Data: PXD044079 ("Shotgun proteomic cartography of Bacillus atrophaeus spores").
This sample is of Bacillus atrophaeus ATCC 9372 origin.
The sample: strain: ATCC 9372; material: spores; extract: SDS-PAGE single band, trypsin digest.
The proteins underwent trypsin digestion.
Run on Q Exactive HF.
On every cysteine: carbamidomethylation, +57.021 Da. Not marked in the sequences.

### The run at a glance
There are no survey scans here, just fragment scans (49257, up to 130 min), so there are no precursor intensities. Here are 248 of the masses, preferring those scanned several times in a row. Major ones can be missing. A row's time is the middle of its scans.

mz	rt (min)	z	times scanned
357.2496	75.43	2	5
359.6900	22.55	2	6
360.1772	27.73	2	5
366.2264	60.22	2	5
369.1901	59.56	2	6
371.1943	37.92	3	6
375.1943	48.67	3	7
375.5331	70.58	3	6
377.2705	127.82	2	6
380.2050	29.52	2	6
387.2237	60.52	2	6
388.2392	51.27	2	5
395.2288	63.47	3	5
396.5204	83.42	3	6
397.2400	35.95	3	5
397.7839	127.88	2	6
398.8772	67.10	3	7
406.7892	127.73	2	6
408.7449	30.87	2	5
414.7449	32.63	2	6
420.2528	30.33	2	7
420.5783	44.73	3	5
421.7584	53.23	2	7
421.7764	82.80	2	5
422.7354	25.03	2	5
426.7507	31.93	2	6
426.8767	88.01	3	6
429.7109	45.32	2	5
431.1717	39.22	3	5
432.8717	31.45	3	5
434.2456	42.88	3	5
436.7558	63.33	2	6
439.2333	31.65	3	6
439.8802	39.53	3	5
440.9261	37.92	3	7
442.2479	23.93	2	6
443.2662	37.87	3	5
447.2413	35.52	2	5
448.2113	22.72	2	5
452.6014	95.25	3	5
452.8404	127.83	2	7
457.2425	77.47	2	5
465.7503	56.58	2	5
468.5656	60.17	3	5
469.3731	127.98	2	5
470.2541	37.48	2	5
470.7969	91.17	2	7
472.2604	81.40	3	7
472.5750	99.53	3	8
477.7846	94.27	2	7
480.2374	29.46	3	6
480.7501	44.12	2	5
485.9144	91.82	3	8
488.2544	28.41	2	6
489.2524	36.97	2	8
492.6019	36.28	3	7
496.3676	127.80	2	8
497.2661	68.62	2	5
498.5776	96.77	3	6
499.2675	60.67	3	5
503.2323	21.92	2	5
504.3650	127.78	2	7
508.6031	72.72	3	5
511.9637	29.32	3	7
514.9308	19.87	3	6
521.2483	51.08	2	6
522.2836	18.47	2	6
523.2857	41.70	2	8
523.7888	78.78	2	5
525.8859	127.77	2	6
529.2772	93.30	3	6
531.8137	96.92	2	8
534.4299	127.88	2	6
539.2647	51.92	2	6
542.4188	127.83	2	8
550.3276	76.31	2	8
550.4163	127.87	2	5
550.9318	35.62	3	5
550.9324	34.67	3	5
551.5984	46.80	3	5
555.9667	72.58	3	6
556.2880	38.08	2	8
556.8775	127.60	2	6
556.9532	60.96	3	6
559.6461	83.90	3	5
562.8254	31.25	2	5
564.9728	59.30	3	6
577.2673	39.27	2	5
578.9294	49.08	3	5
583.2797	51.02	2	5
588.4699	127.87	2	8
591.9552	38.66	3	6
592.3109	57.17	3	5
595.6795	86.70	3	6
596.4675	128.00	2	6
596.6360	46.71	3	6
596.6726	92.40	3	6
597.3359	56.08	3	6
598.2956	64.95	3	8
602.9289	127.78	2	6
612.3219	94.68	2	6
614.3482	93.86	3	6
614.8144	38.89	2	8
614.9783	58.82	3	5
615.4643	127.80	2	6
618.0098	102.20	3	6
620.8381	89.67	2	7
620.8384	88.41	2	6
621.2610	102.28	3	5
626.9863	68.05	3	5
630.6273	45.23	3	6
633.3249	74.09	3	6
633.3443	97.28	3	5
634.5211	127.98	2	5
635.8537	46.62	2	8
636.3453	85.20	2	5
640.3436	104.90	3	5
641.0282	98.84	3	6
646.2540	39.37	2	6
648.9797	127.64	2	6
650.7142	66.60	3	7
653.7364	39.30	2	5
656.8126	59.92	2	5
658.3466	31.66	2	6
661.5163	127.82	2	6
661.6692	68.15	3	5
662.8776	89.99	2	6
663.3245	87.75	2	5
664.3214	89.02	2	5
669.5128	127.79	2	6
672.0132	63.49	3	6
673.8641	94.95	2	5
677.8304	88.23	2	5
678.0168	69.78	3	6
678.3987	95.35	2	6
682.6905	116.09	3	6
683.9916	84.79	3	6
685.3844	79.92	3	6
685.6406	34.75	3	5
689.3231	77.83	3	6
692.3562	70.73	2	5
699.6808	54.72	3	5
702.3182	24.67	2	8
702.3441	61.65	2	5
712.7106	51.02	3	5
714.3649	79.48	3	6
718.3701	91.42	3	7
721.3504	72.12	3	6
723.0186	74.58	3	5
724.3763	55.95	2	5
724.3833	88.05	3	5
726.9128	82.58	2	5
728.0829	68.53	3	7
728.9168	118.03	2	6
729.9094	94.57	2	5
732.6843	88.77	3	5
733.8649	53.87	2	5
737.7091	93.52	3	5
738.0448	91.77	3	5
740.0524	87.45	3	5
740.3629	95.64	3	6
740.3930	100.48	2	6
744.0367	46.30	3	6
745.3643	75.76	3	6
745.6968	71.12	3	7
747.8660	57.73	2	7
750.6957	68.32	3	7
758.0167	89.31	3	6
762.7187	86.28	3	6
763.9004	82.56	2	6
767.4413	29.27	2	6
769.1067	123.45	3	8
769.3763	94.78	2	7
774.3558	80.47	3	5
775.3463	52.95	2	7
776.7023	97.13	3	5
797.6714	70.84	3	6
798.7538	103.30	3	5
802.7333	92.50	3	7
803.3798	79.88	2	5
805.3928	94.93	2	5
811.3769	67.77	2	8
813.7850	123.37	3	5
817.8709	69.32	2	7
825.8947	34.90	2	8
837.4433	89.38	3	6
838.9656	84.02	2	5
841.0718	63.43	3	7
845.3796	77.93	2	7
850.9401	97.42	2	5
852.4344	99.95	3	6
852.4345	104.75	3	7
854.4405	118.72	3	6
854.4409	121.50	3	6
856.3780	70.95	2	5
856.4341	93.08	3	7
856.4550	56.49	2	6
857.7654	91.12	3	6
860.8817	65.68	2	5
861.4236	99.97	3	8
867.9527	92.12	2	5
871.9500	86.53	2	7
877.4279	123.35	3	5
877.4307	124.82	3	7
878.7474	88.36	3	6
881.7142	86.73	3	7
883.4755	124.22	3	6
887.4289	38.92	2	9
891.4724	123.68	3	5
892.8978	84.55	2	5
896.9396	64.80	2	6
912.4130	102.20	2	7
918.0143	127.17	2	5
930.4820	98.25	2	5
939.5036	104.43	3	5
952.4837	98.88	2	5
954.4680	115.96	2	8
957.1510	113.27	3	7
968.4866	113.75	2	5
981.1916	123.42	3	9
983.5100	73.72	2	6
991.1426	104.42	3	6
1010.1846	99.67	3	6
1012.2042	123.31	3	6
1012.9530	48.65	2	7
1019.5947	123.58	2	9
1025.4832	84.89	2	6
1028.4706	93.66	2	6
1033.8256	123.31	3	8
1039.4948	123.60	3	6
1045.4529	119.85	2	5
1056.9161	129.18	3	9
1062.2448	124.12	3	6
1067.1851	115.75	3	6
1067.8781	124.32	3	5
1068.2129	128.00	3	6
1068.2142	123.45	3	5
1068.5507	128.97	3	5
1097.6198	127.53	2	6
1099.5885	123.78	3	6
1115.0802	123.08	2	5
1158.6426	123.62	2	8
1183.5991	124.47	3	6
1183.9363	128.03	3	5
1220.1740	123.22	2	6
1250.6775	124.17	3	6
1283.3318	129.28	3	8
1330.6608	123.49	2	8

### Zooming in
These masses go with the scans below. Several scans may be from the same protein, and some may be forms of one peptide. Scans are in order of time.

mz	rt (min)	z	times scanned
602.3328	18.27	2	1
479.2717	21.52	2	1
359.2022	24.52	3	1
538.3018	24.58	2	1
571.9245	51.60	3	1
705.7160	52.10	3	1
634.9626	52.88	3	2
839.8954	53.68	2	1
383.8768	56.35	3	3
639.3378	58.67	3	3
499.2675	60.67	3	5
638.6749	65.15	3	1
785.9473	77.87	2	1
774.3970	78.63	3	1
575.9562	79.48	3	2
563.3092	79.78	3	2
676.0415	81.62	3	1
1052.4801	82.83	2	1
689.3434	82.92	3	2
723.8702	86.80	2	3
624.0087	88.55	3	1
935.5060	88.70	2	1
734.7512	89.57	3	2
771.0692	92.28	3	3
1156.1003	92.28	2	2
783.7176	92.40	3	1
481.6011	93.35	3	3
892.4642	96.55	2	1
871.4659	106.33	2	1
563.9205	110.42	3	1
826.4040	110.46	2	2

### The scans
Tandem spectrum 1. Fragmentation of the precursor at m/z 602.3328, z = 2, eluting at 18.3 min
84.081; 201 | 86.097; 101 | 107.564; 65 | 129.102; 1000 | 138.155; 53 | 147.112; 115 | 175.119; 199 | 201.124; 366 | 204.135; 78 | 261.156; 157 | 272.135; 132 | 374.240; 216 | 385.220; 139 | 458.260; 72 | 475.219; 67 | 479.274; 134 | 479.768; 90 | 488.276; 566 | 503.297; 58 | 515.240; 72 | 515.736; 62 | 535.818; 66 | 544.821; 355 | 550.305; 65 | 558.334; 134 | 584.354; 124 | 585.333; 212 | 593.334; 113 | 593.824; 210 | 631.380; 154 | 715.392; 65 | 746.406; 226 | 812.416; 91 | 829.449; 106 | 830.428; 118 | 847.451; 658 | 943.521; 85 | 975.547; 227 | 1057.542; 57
Peak identities:
- 129.10: y1-H2O
- 847.45: y8
- 488.28: y9(2+)
- 201.12: a2
- 544.82: y10(2+)
- 975.55: y9
- 746.41: y7
- 374.24: y4
- 593.82: prec-NH3(2+)
- 84.08: immonium K-NH3
- 261.16: y3
- 631.38: y6
- 479.27: y9-H2O(2+)
- 830.43: b7
- 147.11: y1
- 593.33: prec-H2O(2+)
- 829.45: y8-H2O
- 86.10: immonium L/I
- 812.42: b7-H2O
- 479.77: y9-NH3(2+)
- 943.52: b8
- 204.14: y2
- 458.26: b4
- 535.82: y10-H2O(2+)
- 1057.54: b10
Proposed sequence: DIKTDKEIGGK 99%
From: Lipoprotein (BATR1942_13985, A0ABM5M0W3)

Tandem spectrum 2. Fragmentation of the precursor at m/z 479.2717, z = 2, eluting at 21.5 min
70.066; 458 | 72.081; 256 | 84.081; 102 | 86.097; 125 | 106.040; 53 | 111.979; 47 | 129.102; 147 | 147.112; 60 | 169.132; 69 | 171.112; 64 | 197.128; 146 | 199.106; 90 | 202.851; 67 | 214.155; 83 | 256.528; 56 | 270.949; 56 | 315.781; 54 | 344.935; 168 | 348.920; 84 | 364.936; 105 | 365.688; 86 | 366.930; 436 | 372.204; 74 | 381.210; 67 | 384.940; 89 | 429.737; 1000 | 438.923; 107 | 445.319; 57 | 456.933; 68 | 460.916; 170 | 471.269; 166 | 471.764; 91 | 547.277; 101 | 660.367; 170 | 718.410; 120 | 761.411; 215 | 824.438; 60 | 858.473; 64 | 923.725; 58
Peak identities:
- 429.74: y7(2+)
- 70.07: immonium P
- 72.08: immonium V
- 761.41: y6
- 660.37: y5
- 129.10: y1-H2O
- 197.13: b2
- 86.10: immonium L/I
- 84.08: immonium K-NH3
- 547.28: y4
- 199.11: PT internal
- 372.20: y6-H2O(2+)
- 169.13: a2
- 381.21: y6(2+)
- 858.47: y7
- 171.11: PT-CO internal
- 147.11: y1
Proposed sequence: VPTIDREK 99%
From: Lipoprotein (BATR1942_13985, A0ABM5M0W3)

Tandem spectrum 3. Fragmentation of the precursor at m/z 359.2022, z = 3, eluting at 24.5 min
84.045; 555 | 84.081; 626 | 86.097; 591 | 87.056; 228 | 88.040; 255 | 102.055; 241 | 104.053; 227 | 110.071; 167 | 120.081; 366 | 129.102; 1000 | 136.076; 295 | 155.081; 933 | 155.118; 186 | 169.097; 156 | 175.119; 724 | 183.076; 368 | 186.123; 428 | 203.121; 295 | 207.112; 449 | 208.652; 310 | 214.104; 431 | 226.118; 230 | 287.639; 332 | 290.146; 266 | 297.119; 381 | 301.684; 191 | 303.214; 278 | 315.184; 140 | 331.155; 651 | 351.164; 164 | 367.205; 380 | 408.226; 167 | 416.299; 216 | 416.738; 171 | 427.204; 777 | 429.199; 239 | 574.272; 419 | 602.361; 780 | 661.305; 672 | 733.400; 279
Peak identities:
- 602.36: y5
- 175.12: y1
- 84.08: immonium K-NH3
- 86.10: immonium L/I
- 84.05: immonium E-H2O
- 367.21: y6(2+)
- 208.65: y3(2+)
- 733.40: y6
- 303.21: y2
- 88.04: a1
- 102.06: immonium E
- 226.12: b2-H2O
- 104.05: immonium M
- 416.30: y3
- 301.68: y5(2+)
- 416.74: y7(2+)
- 408.23: y7-NH3(2+)
Proposed sequence: DKVMGELKR 99%
From: ClpC (BATR1942_19040, A0ABN3ZFB9)

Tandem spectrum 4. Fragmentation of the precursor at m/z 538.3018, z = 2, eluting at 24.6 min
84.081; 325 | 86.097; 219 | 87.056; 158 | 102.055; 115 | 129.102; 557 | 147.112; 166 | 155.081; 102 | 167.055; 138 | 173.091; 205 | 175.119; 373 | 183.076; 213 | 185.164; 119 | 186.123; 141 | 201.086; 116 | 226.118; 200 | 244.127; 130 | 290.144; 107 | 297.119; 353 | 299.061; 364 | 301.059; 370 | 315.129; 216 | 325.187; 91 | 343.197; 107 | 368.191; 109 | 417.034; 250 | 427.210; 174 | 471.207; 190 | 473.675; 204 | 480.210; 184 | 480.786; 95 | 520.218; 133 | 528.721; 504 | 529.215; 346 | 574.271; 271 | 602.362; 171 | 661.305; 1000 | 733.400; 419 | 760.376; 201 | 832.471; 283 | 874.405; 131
The same neutral mass as scan 3, in a different charge state and at about the same time. Shared peaks include that scan's y1, y5 and y6.
Peak identities:
- 733.40: y6
- 175.12: y1
- 84.08: immonium K-NH3
- 832.47: y7
- 86.10: immonium L/I
- 226.12: b2-H2O
- 602.36: y5
- 244.13: b2
- 102.06: immonium E
- 343.20: b3
- 480.79: y8(2+)
- 325.19: b3-H2O
Proposed sequence: DKVMGELKR 99%
From: ClpC (BATR1942_19040, A0ABN3ZFB9)
Likely also present: EANVSFHDR/2 at m/z 537.75, with b2 201.09, y2 290.14, b3 315.13, y4 574.27, y5 661.31, y6 760.38

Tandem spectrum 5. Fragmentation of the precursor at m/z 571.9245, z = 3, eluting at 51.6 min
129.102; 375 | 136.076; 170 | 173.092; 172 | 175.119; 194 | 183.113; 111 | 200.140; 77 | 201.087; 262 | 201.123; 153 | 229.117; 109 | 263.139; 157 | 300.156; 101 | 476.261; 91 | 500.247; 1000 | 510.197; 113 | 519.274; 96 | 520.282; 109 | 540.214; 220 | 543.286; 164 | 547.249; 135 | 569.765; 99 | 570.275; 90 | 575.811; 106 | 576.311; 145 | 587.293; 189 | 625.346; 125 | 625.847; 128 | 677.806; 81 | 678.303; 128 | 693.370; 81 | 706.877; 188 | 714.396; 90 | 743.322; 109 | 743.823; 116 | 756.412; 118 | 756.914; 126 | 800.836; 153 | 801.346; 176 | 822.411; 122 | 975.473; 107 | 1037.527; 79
Peak identities:
- 175.12: y1
- 587.29: y5
- 136.08: immonium Y
- 201.12: a2
- 800.84: y13(2+)
- 678.30: y11(2+) M+1
- 743.82: y12(2+) M+1
- 229.12: b2
- 743.32: y12(2+)
- 975.47: y8
- 569.77: y9(2+)
- 677.81: y11(2+)
Proposed sequence: IDMSEYMEKHSTSR 99%
From: ClpC (BATR1942_19040, A0ABN3ZFB9)

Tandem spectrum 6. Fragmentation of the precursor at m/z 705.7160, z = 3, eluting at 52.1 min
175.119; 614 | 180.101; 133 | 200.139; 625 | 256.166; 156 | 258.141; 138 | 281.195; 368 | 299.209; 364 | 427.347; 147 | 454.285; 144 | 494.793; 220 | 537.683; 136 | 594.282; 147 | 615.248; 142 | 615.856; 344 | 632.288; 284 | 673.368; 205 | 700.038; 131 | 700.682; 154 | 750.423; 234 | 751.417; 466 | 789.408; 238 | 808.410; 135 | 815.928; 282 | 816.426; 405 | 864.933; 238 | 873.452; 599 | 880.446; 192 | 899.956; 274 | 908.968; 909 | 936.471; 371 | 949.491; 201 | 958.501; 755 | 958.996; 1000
Peak identities:
- 959.00: y17(2+) M+1
- 908.97: y16(2+)
- 958.50: y17(2+)
- 200.14: b2
- 175.12: y1
- 873.45: y15(2+)
- 751.42: y13(2+)
- 816.43: y14(2+) M+1
- 281.20: b3-H2O
- 299.21: b3
- 615.86: y10(2+)
- 815.93: y14(2+)
- 899.96: y16-H2O(2+)
- 864.93: y15-NH3(2+)
- 494.79: y8(2+)
- 673.37: y11(2+)
- 949.49: y17-H2O(2+)
- 700.04: prec-NH3(3+)
Proposed sequence: AKVADEGVDLEYGARPLRR 99%
From: ClpC (BATR1942_19040, A0ABN3ZFB9)

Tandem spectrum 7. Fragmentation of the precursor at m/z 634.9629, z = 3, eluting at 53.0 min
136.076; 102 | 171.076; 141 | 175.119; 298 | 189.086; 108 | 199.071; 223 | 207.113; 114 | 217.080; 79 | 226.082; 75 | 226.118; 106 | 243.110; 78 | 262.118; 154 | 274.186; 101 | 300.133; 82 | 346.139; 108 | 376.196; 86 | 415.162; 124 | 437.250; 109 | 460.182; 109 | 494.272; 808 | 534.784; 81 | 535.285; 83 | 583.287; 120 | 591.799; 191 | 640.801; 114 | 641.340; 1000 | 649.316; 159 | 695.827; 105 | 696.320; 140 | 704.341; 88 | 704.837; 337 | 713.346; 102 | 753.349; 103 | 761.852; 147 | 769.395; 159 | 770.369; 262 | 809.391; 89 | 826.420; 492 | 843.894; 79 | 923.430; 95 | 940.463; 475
Peak identities:
- 641.34: y5
- 494.27: y4
- 826.42: y7
- 940.46: y8
- 704.84: y12-NH3(2+)
- 175.12: y1
- 770.37: y13(2+)
- 199.07: b2-H2O
- 591.80: y10(2+)
- 769.40: y6
- 649.32: y11(2+)
- 262.12: FN internal
- 761.85: y13-NH3(2+)
- 583.29: y10-NH3(2+)
- 640.80: y11-NH3(2+)
- 437.25: y3
- 460.18: b4-H2O
- 346.14: b3-H2O
- 189.09: a2
- 713.35: y12(2+)
- 136.08: immonium Y
- 274.19: y2
- 923.43: y8-NH3
- 809.39: y7-NH3
- 704.34: y12-H2O(2+)
- 535.29: y9(2+) M+1
- 534.78: y9(2+)
- 217.08: b2
- 843.89: y14(2+)
- 243.11: NQ internal
Proposed sequence: ESFNQDNKNGQFGYVR 99%
From: Lipoprotein (BATR1942_13985, A0ABM5M0W3)

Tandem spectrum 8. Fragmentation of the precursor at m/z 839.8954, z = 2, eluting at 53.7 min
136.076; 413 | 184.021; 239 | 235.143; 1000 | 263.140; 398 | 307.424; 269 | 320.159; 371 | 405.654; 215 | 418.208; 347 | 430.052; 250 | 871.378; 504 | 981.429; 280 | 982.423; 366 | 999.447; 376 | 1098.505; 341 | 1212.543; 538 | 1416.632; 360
Peak identities:
- 235.14: a2
- 1212.54: y10
- 871.38: y7
- 136.08: immonium Y
- 263.14: b2
- 999.45: y8
- 320.16: b3
- 982.42: y8-NH3
- 1416.63: y12
- 1098.51: y9
- 981.43: y8-H2O
Proposed sequence: YVGFNVQDETQNHK 90%
From: ClpC (BATR1942_19040, A0ABN3ZFB9)

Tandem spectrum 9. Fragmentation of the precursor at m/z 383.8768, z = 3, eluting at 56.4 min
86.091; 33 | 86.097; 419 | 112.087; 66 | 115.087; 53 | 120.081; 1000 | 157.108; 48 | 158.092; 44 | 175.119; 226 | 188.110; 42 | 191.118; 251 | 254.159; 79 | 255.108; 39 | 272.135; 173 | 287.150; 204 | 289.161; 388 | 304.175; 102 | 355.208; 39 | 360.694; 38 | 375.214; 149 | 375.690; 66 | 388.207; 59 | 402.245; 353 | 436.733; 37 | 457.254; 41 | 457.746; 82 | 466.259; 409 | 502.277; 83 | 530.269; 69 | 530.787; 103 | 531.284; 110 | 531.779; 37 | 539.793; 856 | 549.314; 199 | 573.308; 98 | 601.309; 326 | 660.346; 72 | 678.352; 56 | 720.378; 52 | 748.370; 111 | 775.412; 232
Peak identities:
- 120.08: immonium F
- 539.79: y8(2+)
- 86.10: immonium L/I
- 466.26: y7(2+)
- 289.16: y2
- 402.25: y3
- 601.31: b5
- 191.12: a2
- 775.41: y6
- 175.12: y1
- 549.31: y4
- 272.14: y2-NH3
- 375.21: b3
- 748.37: b6
- 531.28: y8-NH3(2+)
- 530.79: y8-H2O(2+)
- 304.18: FR internal
- 457.75: y7-NH3(2+)
- 254.16: RP internal
- 660.35: y5-H2O
- 530.27: FRPE internal
- 112.09: immonium R-NH3
- 388.21: y6(2+)
- 678.35: y5
- 720.38: a6
- 157.11: y1-H2O
- 158.09: y1-NH3
- 188.11: b3(2+)
- 457.25: y7-H2O(2+)
Proposed sequence: AFRPEFINR 99%
From: ClpC (BATR1942_19040, A0ABN3ZFB9)

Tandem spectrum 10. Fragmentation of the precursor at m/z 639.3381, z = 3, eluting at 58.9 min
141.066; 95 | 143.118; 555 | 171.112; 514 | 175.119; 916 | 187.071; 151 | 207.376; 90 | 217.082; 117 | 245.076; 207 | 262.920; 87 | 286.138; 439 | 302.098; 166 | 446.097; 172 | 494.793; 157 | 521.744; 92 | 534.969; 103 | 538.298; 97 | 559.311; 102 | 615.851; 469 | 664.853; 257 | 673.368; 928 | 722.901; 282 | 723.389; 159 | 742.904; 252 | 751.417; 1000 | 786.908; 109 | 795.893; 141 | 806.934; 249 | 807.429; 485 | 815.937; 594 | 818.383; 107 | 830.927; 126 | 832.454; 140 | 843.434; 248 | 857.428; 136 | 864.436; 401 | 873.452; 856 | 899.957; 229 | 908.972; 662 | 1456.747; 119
Relative to scan 6, the neutral mass is about 199.13 Da lighter. Shared peaks include scan 6's y1, y8(2+), y10(2+), y11(2+), y13(2+), y14(2+), y15(2+) and y16(2+).
Peak identities:
- 751.42: y13(2+)
- 673.37: y11(2+)
- 175.12: y1
- 873.45: y15(2+)
- 908.97: y16(2+)
- 815.94: y14(2+)
- 143.12: a2
- 171.11: b2
- 807.43: y14-NH3(2+)
- 615.85: y10(2+)
- 286.14: b3
- 864.44: y15-H2O(2+)
- 722.90: y12(2+)
- 664.85: y11-NH3(2+)
- 742.90: y13-NH3(2+)
- 806.93: y14-H2O(2+)
- 899.96: y16-H2O(2+)
- 245.08: DE internal
- 302.10: DEG internal
- 494.79: y8(2+)
- 187.07: AD internal
- 217.08: DE-CO internal
- 559.31: y9(2+)
Proposed sequence: VADEGVDLEYGARPLRR 99%
From: ClpC (BATR1942_19040, A0ABN3ZFB9)

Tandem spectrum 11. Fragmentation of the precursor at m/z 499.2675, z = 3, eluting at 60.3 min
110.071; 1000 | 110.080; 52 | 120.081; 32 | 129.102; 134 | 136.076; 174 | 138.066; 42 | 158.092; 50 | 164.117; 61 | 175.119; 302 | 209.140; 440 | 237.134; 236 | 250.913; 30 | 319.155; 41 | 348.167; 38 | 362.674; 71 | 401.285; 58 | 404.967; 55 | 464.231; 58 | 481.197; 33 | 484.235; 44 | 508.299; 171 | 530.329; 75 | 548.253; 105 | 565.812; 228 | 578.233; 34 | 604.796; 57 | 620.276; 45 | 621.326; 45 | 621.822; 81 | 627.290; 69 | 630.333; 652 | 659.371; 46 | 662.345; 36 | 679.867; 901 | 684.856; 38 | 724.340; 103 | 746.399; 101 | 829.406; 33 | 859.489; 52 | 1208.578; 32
Peak identities:
- 110.07: immonium H
- 679.87: y11(2+)
- 630.33: y10(2+)
- 209.14: a2
- 175.12: y1
- 237.13: b2
- 565.81: y9(2+)
- 508.30: y8(2+)
- 548.25: b9(2+)
- 746.40: y6
- 621.82: y10-NH3(2+)
- 530.33: y4
- 401.29: y3
- 604.80: b10(2+)
- 859.49: y7
- 158.09: y1-NH3
- 659.37: y5
- 620.28: b5-NH3
- 621.33: y10-H2O(2+)
- 319.16: b5(2+)
- 348.17: b3-H2O
- 481.20: b4
- 1208.58: b10
Proposed sequence: HVEDRLSEELLR 99%
From: ClpC (BATR1942_19040, A0ABN3ZFB9)

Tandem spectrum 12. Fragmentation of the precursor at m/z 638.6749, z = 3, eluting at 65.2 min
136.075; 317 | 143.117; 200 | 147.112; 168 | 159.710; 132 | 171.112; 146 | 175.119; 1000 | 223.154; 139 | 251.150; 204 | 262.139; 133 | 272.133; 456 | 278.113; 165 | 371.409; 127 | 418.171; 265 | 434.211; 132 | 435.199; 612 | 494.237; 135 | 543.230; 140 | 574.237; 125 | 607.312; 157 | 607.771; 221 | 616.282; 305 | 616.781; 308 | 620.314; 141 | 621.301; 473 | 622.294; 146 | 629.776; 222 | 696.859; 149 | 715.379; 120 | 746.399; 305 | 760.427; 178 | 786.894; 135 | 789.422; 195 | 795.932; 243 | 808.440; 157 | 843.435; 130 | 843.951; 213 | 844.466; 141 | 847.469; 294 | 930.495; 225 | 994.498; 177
Peak identities:
- 175.12: y1
- 847.47: y7
- 930.50: y8-CH4SO
- 251.15: b2
- 789.42: b7-H2O
- 760.43: y6
- 994.50: y8
- 223.15: a2
- 494.24: b4
Proposed sequence: HLNEIVTLM[+15.9949]SDQLTKR 90%
From: ClpC (BATR1942_19040, A0ABN3ZFB9)

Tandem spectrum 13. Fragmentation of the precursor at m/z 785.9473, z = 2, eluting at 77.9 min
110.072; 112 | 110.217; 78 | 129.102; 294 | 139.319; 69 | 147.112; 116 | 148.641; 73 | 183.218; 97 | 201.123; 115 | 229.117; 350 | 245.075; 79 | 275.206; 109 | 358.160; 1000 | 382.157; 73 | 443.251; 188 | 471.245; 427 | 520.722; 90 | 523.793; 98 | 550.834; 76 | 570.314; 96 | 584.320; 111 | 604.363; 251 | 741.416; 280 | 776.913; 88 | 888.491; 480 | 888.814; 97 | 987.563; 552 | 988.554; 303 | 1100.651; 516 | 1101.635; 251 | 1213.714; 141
Peak identities:
- 358.16: b3
- 987.56: y8
- 1100.65: y9
- 888.49: y7
- 471.25: b4
- 229.12: b2
- 129.10: y1-H2O
- 741.42: y6
- 604.36: y5
- 443.25: a4
- 1213.71: y10
- 147.11: y1
- 201.12: a2
- 110.07: immonium H
- 584.32: b5
- 275.21: y2
- 245.08: DE internal
- 550.83: y9(2+)
Proposed sequence: IDEIIVFHSLEKK 99%
From: ClpC (BATR1942_19040, A0ABN3ZFB9)

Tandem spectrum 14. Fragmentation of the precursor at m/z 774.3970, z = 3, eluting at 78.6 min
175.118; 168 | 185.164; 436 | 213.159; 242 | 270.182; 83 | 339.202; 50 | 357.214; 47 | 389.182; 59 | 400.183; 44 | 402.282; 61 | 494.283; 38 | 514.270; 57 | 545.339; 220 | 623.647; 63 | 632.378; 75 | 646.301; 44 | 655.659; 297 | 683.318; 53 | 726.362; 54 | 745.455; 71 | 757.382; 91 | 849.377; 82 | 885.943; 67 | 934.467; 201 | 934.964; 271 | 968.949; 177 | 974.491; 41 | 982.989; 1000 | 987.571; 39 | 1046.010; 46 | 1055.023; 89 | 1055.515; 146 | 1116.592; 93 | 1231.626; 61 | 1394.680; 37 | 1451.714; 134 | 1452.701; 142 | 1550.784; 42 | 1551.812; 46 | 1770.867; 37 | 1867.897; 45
Peak identities:
- 982.99: y18(2+)
- 185.16: a2
- 934.96: y17(2+) M+1
- 213.16: b2
- 934.47: y17(2+)
- 175.12: y1
- 1451.71: y13
- 1116.59: y10
- 1055.02: y20(2+)
- 270.18: b3
- 632.38: y5
- 745.46: y6
- 885.94: y16(2+)
- 402.28: y3
- 1231.63: y11
- 514.27: PPGYV internal
- 726.36: y13(2+)
- 339.20: b4-H2O
- 357.21: b4
- 1046.01: y20-H2O(2+)
- 1867.90: y17
- 1550.78: y14
- 974.49: y18-NH3(2+)
- 987.57: y9
- 494.28: y9(2+)
- 1394.68: y12
- 1770.87: y16
Proposed sequence: LVGSPPGYVGYDEGGQLTEKVR 99%
From: ClpC (BATR1942_19040, A0ABN3ZFB9)

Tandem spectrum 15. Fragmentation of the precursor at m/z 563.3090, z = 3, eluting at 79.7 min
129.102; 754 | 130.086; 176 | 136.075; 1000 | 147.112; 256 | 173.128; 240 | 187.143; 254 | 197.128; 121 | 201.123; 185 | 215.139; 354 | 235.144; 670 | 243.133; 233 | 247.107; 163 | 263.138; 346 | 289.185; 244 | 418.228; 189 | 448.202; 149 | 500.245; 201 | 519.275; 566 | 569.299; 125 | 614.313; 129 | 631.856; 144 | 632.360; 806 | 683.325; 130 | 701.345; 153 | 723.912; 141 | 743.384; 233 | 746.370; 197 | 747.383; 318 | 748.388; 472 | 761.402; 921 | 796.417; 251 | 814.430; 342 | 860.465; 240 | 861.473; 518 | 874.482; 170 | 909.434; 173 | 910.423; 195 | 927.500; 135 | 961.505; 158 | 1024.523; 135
Peak identities:
- 761.40: y7
- 632.36: y6
- 129.10: y1-H2O
- 519.28: y5
- 814.43: b7
- 147.11: y1
- 796.42: b7-H2O
- 289.19: y3
- 743.38: y7-H2O
- 418.23: y4
- 201.12: y2-NH3
- 130.09: y1-NH3
- 874.48: y8
- 614.31: b5
Proposed sequence: LKEQDLSIELTEAAK 98%
From: ClpC (BATR1942_19040, A0ABN3ZFB9)

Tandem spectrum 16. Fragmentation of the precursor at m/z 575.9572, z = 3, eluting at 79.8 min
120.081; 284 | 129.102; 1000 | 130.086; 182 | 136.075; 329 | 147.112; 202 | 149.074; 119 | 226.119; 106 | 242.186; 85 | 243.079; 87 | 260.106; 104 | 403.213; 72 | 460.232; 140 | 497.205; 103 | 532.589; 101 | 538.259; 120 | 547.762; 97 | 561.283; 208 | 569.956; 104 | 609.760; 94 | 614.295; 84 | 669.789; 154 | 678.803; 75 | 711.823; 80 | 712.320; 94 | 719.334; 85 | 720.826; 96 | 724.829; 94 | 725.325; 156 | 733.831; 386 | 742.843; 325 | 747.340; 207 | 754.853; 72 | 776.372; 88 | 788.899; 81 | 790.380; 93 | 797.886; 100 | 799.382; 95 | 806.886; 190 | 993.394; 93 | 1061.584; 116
Peak identities:
- 129.10: y1-H2O
- 733.83: y13-H2O(2+)
- 742.84: y13(2+)
- 147.11: y1
- 806.89: y14(2+)
- 130.09: y1-NH3
- 538.26: y14(3+)
- 569.96: prec-H2O(3+)
- 797.89: y14-H2O(2+)
- 547.76: b9(2+)
- 790.38: b14(2+)
- 242.19: b2
- 719.33: b12(2+)
- 614.30: y11(2+)
- 754.85: b13(2+)
Proposed sequence: LKEQDLSIELTEAAK, carrying a calcium ion in place of two protons (+37.947 Da) at an undetermined site 90%
From: ClpC (BATR1942_19040, A0ABN3ZFB9)

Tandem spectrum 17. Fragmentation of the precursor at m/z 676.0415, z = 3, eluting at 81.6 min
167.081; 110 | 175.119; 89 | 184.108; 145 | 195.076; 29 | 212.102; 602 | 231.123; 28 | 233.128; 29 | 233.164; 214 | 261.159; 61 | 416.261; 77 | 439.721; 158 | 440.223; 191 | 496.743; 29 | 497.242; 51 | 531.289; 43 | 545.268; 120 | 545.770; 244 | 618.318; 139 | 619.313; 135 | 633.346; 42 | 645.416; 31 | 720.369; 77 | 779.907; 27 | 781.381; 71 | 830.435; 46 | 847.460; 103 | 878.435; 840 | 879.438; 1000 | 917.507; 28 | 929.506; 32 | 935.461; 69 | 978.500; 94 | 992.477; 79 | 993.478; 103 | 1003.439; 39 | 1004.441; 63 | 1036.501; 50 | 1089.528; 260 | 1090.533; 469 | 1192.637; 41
Peak identities:
- 847.46: y7
- 978.50: y8
- 175.12: y1
- 830.44: y7-NH3
- 633.35: y16(3+)
- 1192.64: y10
- 917.51: b8-H2O
Proposed sequence: KHLNEIVTLMSDQLTKR 90%
From: ClpC (BATR1942_19040, A0ABN3ZFB9)

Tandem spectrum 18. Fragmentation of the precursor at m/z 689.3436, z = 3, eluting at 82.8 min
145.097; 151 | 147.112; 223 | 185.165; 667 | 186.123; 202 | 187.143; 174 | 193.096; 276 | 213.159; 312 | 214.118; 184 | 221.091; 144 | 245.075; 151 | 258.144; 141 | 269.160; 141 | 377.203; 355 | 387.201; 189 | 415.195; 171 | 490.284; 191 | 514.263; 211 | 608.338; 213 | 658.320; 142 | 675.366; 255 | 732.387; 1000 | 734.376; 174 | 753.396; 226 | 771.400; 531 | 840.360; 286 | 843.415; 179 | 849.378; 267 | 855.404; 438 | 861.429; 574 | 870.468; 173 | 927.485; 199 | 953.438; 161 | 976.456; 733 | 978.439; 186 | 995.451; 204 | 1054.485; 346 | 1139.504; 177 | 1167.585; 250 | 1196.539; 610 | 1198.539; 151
Against scan 14, the neutral mass is about 255.16 Da lighter. The peaks in common include scan 14's b2. Shifted by that mass, divided by the ion's charge: that scan's y6 to 490.28 (y4 here), y10 to 861.43 (y8 here), y11 to 976.46 (y9 here), y13 to 1196.54 (y11 here), y18(2+) to 855.40 (y16(2+) here).
Peak identities:
- 732.39: y7
- 976.46: y9
- 185.17: a2
- 1196.54: y11
- 861.43: y8
- 771.40: b8
- 855.40: y16(2+)
- 377.20: y3
- 213.16: b2
- 193.10: GY-CO internal
- 675.37: y6
- 753.40: b8-H2O
- 147.11: y1
- 608.34: b7
- 514.26: PPGYV internal
- 927.49: b10
- 490.28: y4
- 843.42: y8-H2O
- 870.47: b9
- 415.20: PPGY internal
- 245.08: DE internal
- 221.09: GY internal
- 258.14: y2-H2O
Proposed sequence: LVGSPPGYVGYDEGGQLTEK 99%
From: ClpC (BATR1942_19040, A0ABN3ZFB9)

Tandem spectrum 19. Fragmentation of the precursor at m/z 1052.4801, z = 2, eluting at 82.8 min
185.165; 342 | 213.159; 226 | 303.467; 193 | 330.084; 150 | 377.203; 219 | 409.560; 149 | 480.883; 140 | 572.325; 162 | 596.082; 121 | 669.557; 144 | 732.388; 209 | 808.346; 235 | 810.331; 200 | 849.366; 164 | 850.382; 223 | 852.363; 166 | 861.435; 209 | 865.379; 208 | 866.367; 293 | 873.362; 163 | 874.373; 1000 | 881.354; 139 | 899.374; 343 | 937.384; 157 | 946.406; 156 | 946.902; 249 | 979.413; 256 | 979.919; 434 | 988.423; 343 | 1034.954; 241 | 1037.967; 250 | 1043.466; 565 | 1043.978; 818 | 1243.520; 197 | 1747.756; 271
Peak identities:
- 874.37: y16(2+)
- 1043.98: prec-NH3(2+)
- 1043.47: prec-H2O(2+)
- 185.17: a2
- 1747.76: y16
- 946.90: y18(2+) M+1
- 213.16: b2
- 377.20: y3
- 861.44: y8
- 732.39: y7
- 865.38: y16-H2O(2+)
- 1243.52: b12
- 937.38: y18-H2O(2+)
- 946.41: y18(2+)
Proposed sequence: LVGSPPGYVGYDEGGQLTEK and a calcium ion in place of two protons (+37.947 Da), position not fixed by the fragments 40%
From: ClpC (BATR1942_19040, A0ABN3ZFB9), if the peptide is right

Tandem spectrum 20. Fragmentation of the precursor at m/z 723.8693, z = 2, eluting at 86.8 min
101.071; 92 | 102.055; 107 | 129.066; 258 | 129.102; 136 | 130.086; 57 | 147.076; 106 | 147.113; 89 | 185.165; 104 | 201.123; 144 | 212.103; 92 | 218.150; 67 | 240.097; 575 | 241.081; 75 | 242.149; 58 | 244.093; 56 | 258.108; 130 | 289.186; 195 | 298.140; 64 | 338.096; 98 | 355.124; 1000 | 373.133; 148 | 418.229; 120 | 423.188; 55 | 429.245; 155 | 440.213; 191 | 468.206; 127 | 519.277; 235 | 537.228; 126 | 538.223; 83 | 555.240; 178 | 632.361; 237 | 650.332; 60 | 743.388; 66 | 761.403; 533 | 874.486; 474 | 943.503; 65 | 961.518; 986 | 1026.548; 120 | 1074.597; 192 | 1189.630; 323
Against scan 15, the neutral mass is about 241.18 Da lighter. Recurring here: that scan's y1, y3, y4, y5, y6, y7 and y8. Shifted by that mass: scan 15's b5 to 373.13 (b3 here).
Peak identities:
- 355.12: b3-H2O
- 961.52: y9
- 240.10: b2-H2O
- 761.40: y7
- 874.49: y8
- 1189.63: y11
- 632.36: y6
- 519.28: y5
- 289.19: y3
- 1074.60: y10
- 555.24: b5-H2O
- 373.13: b3
- 201.12: y2-NH3
- 129.10: y1-H2O
- 258.11: b2
- 468.21: b4-H2O
- 418.23: y4
- 102.06: a1
- 101.07: immonium Q
- 147.11: y1
- 241.08: b2-NH3
- 218.15: y2
- 743.39: y7-H2O
- 943.50: y9-H2O
- 130.09: y1-NH3
- 244.09: QD internal
Proposed sequence: EQDLSIELTEAAK 99%
From: ClpC (BATR1942_19040, A0ABN3ZFB9)

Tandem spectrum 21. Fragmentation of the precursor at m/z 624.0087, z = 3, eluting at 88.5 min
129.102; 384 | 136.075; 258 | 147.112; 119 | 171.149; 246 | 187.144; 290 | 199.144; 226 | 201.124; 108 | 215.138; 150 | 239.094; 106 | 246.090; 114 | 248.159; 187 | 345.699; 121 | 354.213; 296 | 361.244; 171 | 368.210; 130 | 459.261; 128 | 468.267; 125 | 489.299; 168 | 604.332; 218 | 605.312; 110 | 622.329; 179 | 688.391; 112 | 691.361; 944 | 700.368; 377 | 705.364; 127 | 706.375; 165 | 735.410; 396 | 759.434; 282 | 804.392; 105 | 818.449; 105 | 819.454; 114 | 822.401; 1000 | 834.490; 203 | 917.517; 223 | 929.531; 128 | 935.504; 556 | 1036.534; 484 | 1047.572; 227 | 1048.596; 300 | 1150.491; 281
Compared with scan 17, this peptide measures about 156.10 Da lighter. Moved by the same mass: scan 17's y7 to 691.36 (y6 here), y8 to 822.40 (y7 here), y10 to 1036.53 (y9 here).
Peak identities:
- 822.40: y7
- 691.36: y6
- 935.50: prec(2+)
- 1036.53: y9
- 735.41: b6
- 129.10: y1-H2O
- 1048.60: b9
- 187.14: TL-CO internal
- 917.52: b8-H2O
- 604.33: y5
- 834.49: b7
- 248.16: y2
- 622.33: b5
- 361.24: y3
- 489.30: y4
- 215.14: TL internal
- 368.21: b6(2+)
- 459.26: b8-H2O(2+)
- 468.27: b8(2+)
- 147.11: y1
- 605.31: b5-NH3
- 201.12: VT internal
- 804.39: y7-H2O
Proposed sequence: KHLNEIVTLMSDQLTK 99%
From: ClpC (BATR1942_19040, A0ABN3ZFB9)

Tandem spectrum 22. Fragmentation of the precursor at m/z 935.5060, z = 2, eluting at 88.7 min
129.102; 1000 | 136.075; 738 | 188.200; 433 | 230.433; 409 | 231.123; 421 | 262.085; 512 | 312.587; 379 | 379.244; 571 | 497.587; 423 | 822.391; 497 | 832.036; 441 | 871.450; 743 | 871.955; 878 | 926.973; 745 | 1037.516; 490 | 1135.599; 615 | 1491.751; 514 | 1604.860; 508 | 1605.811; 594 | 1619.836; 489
Peak identities:
- 129.10: y1-H2O
- 871.96: y15(2+) M+1
- 926.97: prec-NH3(2+)
- 871.45: y15(2+)
- 1135.60: y10
- 1605.81: b14-NH3
- 379.24: b3
- 1491.75: y13
- 1604.86: y14
- 822.39: y7
Proposed sequence: KHLNEIVTLMSDQLTK 90%
From: ClpC (BATR1942_19040, A0ABN3ZFB9)

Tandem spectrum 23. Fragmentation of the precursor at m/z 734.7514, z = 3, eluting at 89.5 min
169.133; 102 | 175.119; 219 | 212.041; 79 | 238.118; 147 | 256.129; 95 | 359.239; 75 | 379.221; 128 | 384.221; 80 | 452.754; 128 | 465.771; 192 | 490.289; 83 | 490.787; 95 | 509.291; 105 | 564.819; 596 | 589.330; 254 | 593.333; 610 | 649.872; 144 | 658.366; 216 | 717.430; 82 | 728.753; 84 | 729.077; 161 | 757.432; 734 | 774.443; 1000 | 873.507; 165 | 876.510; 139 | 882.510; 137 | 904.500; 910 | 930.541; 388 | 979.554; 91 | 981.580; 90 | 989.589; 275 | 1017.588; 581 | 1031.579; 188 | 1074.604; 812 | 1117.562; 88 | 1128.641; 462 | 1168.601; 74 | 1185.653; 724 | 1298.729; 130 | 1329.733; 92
Peak identities:
- 774.44: y7
- 904.50: b8
- 1074.60: b10
- 757.43: b7
- 1185.65: y12
- 593.33: y12(2+)
- 564.82: y11(2+)
- 1017.59: b9
- 1128.64: y11
- 930.54: y9
- 989.59: a9
- 589.33: y5
- 175.12: y1
- 658.37: b6
- 465.77: y9(2+)
- 1031.58: y10
- 873.51: y8
- 729.08: prec-NH3(3+)
- 238.12: GPT-H2O internal
- 649.87: y13(2+)
- 876.51: a8
- 1298.73: y13
- 452.75: b8(2+)
- 379.22: b7(2+)
- 509.29: b9(2+)
- 256.13: GPT internal
- 1329.73: b13
- 728.75: prec-H2O(3+)
- 717.43: y6
- 359.24: y3
Proposed sequence: RPIGSFVFLGPTGVGKTELAR 99%
From: ClpC (BATR1942_19040, A0ABN3ZFB9)

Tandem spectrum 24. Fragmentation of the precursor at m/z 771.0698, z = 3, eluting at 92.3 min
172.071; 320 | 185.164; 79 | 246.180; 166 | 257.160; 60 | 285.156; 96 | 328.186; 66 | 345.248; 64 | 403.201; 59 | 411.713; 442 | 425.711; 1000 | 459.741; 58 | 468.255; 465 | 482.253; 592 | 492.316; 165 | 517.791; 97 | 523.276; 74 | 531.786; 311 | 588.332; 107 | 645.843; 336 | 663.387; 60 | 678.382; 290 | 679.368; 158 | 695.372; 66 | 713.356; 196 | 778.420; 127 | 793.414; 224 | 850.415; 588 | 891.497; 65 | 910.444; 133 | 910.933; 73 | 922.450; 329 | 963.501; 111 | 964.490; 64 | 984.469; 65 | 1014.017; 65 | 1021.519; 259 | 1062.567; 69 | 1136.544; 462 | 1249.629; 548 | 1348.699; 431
Peak identities:
- 425.71: b8(2+)
- 482.25: b9(2+)
- 850.42: b8
- 1249.63: y11
- 1136.54: y10
- 1348.70: y12
- 645.84: b12(2+)
- 922.45: y8
- 172.07: b2
- 531.79: b10(2+)
- 678.38: y6
- 1021.52: y9
- 793.41: y7
- 713.36: b7
- 246.18: y2
- 492.32: y4
- 910.44: b17(2+)
- 963.50: b9
- 588.33: b11(2+)
- 285.16: b3
- 523.28: b10-NH3(2+)
- 1062.57: b10
- 328.19: VLD internal
- 695.37: b13(2+)
- 1014.02: y18(2+)
- 345.25: y3
- 257.16: a3
Proposed sequence: GNIDKGQHIVLDVEDGEFVVK 99%
From: ClpC (BATR1942_19040, A0ABN3ZFB9)

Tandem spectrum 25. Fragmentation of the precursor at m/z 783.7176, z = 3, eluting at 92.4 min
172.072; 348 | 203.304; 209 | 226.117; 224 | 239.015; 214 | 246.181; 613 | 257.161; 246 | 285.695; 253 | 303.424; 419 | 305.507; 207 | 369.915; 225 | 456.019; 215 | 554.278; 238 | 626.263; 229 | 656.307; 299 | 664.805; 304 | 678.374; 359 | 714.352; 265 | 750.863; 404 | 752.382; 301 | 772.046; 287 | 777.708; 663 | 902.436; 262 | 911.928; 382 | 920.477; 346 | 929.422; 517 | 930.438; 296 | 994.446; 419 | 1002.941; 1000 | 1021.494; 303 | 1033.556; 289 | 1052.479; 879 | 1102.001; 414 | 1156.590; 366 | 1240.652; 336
Peak identities:
- 1002.94: b18(2+)
- 1052.48: b19(2+)
- 777.71: prec-H2O(3+)
- 246.18: y2
- 929.42: b17(2+)
- 994.45: b18-NH3(2+)
- 1102.00: b20(2+)
- 678.37: y6
- 172.07: b2
- 664.81: b12(2+)
- 1021.49: y9
- 656.31: b12-NH3(2+)
- 714.35: b13(2+)
- 257.16: a3
Proposed sequence: GNIDKGQHIVLDVEDGEFVVK with a calcium ion in place of two protons (+37.947 Da); the site is not settled 40%
From: ClpC (BATR1942_19040, A0ABN3ZFB9), if the peptide is right

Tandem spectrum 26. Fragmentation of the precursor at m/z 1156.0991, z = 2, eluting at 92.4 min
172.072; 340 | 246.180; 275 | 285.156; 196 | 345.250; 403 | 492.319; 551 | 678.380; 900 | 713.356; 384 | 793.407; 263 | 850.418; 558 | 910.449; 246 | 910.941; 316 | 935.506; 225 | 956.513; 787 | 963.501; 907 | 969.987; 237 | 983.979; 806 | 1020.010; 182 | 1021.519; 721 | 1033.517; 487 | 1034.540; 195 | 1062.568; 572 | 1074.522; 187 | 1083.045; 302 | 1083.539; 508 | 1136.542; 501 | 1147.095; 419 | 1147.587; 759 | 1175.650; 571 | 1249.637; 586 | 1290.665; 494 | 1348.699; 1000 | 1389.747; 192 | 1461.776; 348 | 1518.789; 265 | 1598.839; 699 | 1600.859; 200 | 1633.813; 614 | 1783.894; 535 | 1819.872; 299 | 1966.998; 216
The same neutral mass as scan 24, at another charge and at about the same time. Recurring here: that scan's y3, y4, y6, y7, y9, y10, y11 and y12.
Peak identities:
- 1348.70: y12
- 963.50: b9
- 678.38: y6
- 983.98: b18(2+)
- 956.51: y17(2+)
- 1147.59: prec-NH3(2+)
- 1021.52: y9
- 1598.84: y14
- 1633.81: b15
- 1249.64: y11
- 1062.57: b10
- 1175.65: b11
- 850.42: b8
- 492.32: y4
- 1083.54: b20(2+) M+1
- 1136.54: y10
- 1290.67: b12
- 1033.52: b19(2+)
- 1147.10: prec-H2O(2+)
- 345.25: y3
- 713.36: b7
- 1461.78: y13
- 172.07: b2
- 1083.05: b20(2+)
- 1819.87: b17
- 246.18: y2
- 1518.79: b14
- 793.41: y7
- 910.45: b17(2+)
- 935.51: a9
- 285.16: b3
- 1389.75: b13
- 1074.52: b20-NH3(2+)
Proposed sequence: GNIDKGQHIVLDVEDGEFVVK 99%
From: ClpC (BATR1942_19040, A0ABN3ZFB9)

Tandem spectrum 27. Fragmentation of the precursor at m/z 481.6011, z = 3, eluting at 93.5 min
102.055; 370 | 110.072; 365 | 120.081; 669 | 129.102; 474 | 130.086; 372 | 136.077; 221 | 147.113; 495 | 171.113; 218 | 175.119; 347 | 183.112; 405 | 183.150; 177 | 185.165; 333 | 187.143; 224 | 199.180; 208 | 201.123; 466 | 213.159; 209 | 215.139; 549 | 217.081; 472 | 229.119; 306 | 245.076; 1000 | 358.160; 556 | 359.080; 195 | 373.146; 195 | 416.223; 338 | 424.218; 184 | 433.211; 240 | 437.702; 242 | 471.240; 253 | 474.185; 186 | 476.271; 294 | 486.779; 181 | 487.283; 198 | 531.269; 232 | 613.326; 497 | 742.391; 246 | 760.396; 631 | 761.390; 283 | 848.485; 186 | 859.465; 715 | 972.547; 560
Against scan 13, this peptide measures about 128.10 Da lighter. The peaks in common include that scan's b2, b3, b4 and y1. Moved by the same mass: scan 13's y5 to 476.27 (y4 here), y6 to 613.33 (y5 here), y7 to 760.40 (y6 here), y8 to 859.47 (y7 here), y9 to 972.55 (y8 here).
Peak identities:
- 245.08: DE internal
- 859.47: y7
- 120.08: immonium F
- 760.40: y6
- 972.55: y8
- 358.16: b3
- 613.33: y5
- 147.11: y1
- 129.10: y1-H2O
- 217.08: DE-CO internal
- 201.12: a2
- 130.09: y1-NH3
- 102.06: immonium E
- 110.07: immonium H
- 185.17: IV-CO internal
- 229.12: b2
- 476.27: y4
- 471.24: b4
- 742.39: y6-H2O
- 213.16: IV internal
- 487.28: y8(2+) M+1
- 486.78: y8(2+)
Proposed sequence: IDEIIVFHSLEK 99%
From: ClpC (BATR1942_19040, A0ABN3ZFB9)

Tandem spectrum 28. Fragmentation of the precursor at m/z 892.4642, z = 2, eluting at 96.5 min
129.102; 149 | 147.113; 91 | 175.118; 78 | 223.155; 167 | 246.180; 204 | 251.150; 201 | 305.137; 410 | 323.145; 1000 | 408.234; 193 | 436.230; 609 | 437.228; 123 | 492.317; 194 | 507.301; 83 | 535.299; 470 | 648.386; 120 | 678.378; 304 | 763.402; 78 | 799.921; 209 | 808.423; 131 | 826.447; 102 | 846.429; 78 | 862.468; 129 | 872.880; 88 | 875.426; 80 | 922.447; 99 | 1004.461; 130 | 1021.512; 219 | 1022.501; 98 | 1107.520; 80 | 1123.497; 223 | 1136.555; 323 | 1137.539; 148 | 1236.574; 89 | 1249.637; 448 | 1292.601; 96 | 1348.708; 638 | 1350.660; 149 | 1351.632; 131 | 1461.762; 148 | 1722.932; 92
Against scan 26, this peptide measures about 527.27 Da lighter. The peaks in common include that scan's y2, y4, y6, y9, y10, y11, y12 and y13. Moved by the same mass: scan 26's b8 to 323.15 (b3 here), b9 to 436.23 (b4 here), b10 to 535.30 (b5 here), b11 to 648.39 (b6 here), b12 to 763.40 (b7 here).
Peak identities:
- 323.15: b3
- 1348.71: y12
- 436.23: b4
- 535.30: b5
- 1249.64: y11
- 305.14: b3-H2O
- 1136.56: y10
- 678.38: y6
- 1021.51: y9
- 799.92: y14(2+)
- 246.18: y2
- 251.15: HI internal
- 492.32: y4
- 408.23: a4
- 223.16: HI-CO internal
- 129.10: y1-H2O
- 1461.76: y13
- 862.47: b8
- 648.39: b6
- 922.45: y8
- 1292.60: b12
- 147.11: y1
- 507.30: a5
- 763.40: b7
Proposed sequence: GQHIVLDVEDGEFVVK 99%
From: ClpC (BATR1942_19040, A0ABN3ZFB9)

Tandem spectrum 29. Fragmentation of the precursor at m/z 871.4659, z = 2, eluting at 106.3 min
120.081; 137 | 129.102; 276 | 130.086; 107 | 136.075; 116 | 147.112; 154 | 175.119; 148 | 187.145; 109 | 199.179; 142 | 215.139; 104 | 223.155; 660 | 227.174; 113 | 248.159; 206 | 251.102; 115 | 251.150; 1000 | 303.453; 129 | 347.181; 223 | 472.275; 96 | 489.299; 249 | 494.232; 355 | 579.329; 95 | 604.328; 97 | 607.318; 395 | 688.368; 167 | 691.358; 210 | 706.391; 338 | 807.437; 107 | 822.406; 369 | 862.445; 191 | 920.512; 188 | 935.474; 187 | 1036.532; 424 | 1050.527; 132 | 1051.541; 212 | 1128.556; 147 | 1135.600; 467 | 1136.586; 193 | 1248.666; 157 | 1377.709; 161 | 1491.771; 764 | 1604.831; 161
Compared with scan 22, this peptide measures about 128.08 Da lighter. The peaks in common include scan 22's y7, y10, y13 and y14.
Peak identities:
- 251.15: b2
- 1491.77: y13
- 223.16: a2
- 1135.60: y10
- 1036.53: y9
- 607.32: b5
- 822.41: y7
- 494.23: b4
- 706.39: b6
- 129.10: y1-H2O
- 489.30: y4
- 347.18: b3-H2O
- 1051.54: b9
- 691.36: y6
- 248.16: y2
- 862.45: prec-H2O(2+)
- 920.51: b8
- 935.47: y8
- 688.37: b6-H2O
- 1604.83: y14
- 1377.71: y12
- 1248.67: y11
- 147.11: y1
- 187.15: TL-CO internal
- 130.09: y1-NH3
- 807.44: b7
- 215.14: TL internal
- 604.33: y5
- 472.28: y4-NH3
Proposed sequence: HLNEIVTLMSDQLTK 99%
From: ClpC (BATR1942_19040, A0ABN3ZFB9)

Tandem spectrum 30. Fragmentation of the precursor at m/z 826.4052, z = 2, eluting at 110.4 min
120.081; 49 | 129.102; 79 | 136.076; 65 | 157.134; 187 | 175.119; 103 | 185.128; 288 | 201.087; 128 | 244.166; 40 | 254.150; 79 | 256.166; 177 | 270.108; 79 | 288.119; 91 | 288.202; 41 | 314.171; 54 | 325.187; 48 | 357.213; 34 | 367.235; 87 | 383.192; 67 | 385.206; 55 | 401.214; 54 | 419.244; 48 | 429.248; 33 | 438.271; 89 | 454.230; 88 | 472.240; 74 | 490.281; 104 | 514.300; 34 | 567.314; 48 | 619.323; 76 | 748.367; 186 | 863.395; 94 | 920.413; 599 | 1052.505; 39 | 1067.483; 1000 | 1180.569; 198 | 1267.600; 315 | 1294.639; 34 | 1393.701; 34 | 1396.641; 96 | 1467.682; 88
Peak identities:
- 1067.48: y9
- 920.41: y8
- 1267.60: y11
- 185.13: b2
- 1180.57: y10
- 157.13: a2
- 748.37: y6
- 256.17: b3
- 201.09: AE internal
- 490.28: y4
- 175.12: y1
- 1396.64: y12
- 863.40: y7
- 288.12: AES internal
- 454.23: b5-H2O
- 1467.68: y13
- 270.11: AES-H2O internal
- 619.32: y5
- 472.24: b5
- 385.21: b4
- 314.17: LAE internal
- 120.08: immonium F
- 419.24: y3
- 567.31: b6-H2O
- 288.20: y2
- 357.21: a4
Proposed sequence: ALAESIFGDEEAMIR 99%
From: ClpC (BATR1942_19040, A0ABN3ZFB9)

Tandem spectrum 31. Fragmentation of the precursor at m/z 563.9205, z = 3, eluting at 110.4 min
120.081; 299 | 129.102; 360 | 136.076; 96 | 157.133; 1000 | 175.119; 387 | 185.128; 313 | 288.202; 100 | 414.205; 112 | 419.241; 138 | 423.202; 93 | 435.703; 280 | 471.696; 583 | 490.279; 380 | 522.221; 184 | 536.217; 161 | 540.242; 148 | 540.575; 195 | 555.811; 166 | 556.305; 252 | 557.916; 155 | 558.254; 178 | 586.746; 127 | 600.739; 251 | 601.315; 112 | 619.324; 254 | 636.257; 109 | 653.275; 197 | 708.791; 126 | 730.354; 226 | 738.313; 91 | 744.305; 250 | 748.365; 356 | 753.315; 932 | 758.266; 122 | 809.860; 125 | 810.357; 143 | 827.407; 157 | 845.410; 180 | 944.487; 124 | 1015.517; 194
Compared with scan 30, this peptide measures about 37.94 Da heavier. The peaks in common include that scan's b2, y1, y2, y3, y4, y5 and y6.
Peak identities:
- 157.13: a2
- 753.32: y13(2+)
- 175.12: y1
- 490.28: y4
- 748.37: y6
- 185.13: b2
- 120.08: immonium F
- 619.32: y5
- 744.31: y13-H2O(2+)
- 730.35: y6-H2O
- 653.28: y11(2+)
- 540.58: y14(3+) M+1
- 558.25: prec-H2O(3+) M+1
- 557.92: prec-H2O(3+)
- 540.24: y14(3+)
- 810.36: y14(2+) M+1
- 419.24: y3
- 708.79: y12-H2O(2+)
- 809.86: y14(2+)
- 601.32: y5-H2O
- 288.20: y2
Proposed sequence: ALAESIFGDEEAMIR plus a calcium ion in place of two protons (+37.947 Da), site not determined 90%
From: ClpC (BATR1942_19040, A0ABN3ZFB9)

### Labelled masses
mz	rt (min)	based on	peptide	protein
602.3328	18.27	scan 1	DIKTDKEIGGK	Lipoprotein (A0ABM5M0W3)
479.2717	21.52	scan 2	VPTIDREK	Lipoprotein (A0ABM5M0W3)
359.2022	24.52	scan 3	DKVMGELKR	ClpC (A0ABN3ZFB9)
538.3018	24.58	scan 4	DKVMGELKR	ClpC (A0ABN3ZFB9)
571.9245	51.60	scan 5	IDMSEYMEKHSTSR	ClpC (A0ABN3ZFB9)
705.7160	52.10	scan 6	AKVADEGVDLEYGARPLRR	ClpC (A0ABN3ZFB9)
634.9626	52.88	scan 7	ESFNQDNKNGQFGYVR	Lipoprotein (A0ABM5M0W3)
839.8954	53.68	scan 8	YVGFNVQDETQNHK	ClpC (A0ABN3ZFB9)
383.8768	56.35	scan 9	AFRPEFINR	ClpC (A0ABN3ZFB9)
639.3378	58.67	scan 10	VADEGVDLEYGARPLRR	ClpC (A0ABN3ZFB9)
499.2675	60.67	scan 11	HVEDRLSEELLR	ClpC (A0ABN3ZFB9)
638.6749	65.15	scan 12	HLNEIVTLM[+15.9949]SDQLTKR	ClpC (A0ABN3ZFB9)
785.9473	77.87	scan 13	IDEIIVFHSLEKK	ClpC (A0ABN3ZFB9)
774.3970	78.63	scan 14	LVGSPPGYVGYDEGGQLTEKVR	ClpC (A0ABN3ZFB9)
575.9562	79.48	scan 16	LKEQDLSIELTEAAK, carrying a calcium ion in place of two protons (+37.947 Da) at an undetermined site	ClpC (A0ABN3ZFB9)
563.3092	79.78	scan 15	LKEQDLSIELTEAAK	ClpC (A0ABN3ZFB9)
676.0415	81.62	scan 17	KHLNEIVTLMSDQLTKR	ClpC (A0ABN3ZFB9)
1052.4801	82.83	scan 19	LVGSPPGYVGYDEGGQLTEK, carrying a calcium ion in place of two protons (+37.947 Da) at an undetermined site (only a guess)	ClpC (A0ABN3ZFB9), if the peptide is right
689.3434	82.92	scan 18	LVGSPPGYVGYDEGGQLTEK	ClpC (A0ABN3ZFB9)
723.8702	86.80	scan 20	EQDLSIELTEAAK	ClpC (A0ABN3ZFB9)
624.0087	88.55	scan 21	KHLNEIVTLMSDQLTK	ClpC (A0ABN3ZFB9)
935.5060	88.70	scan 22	KHLNEIVTLMSDQLTK	ClpC (A0ABN3ZFB9)
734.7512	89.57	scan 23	RPIGSFVFLGPTGVGKTELAR	ClpC (A0ABN3ZFB9)
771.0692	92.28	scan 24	GNIDKGQHIVLDVEDGEFVVK	ClpC (A0ABN3ZFB9)
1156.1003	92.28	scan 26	GNIDKGQHIVLDVEDGEFVVK	ClpC (A0ABN3ZFB9)
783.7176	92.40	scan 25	GNIDKGQHIVLDVEDGEFVVK with a calcium ion in place of two protons (+37.947 Da); the site is not settled (only a guess)	ClpC (A0ABN3ZFB9), if the peptide is right
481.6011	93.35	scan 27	IDEIIVFHSLEK	ClpC (A0ABN3ZFB9)
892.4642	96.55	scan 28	GQHIVLDVEDGEFVVK	ClpC (A0ABN3ZFB9)
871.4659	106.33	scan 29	HLNEIVTLMSDQLTK	ClpC (A0ABN3ZFB9)
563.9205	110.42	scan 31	ALAESIFGDEEAMIR with a calcium ion in place of two protons (+37.947 Da); the site is not settled	ClpC (A0ABN3ZFB9)
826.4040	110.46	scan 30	ALAESIFGDEEAMIR	ClpC (A0ABN3ZFB9)

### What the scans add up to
- Scans 1, 2 and 7: 3 peptides of Lipoprotein (BATR1942_13985, A0ABM5M0W3). These scans cover residues 29-39, 48-63 and 77-84 of its 212 residues.
- Scans 3, 4, 5, 6, 8, 9, 10, 11, 12, 13, 14, 15, 16, 17, 18, 20, 21, 22, 23, 24, 26, 27, 28, 29, 30 and 31: 21 peptides of ClpC (BATR1942_19040, A0ABN3ZFB9). These scans cover residues 536-607, 670-683, 687-767 and 772-804 of its 812 residues. Scans 19 and 25 may belong here too.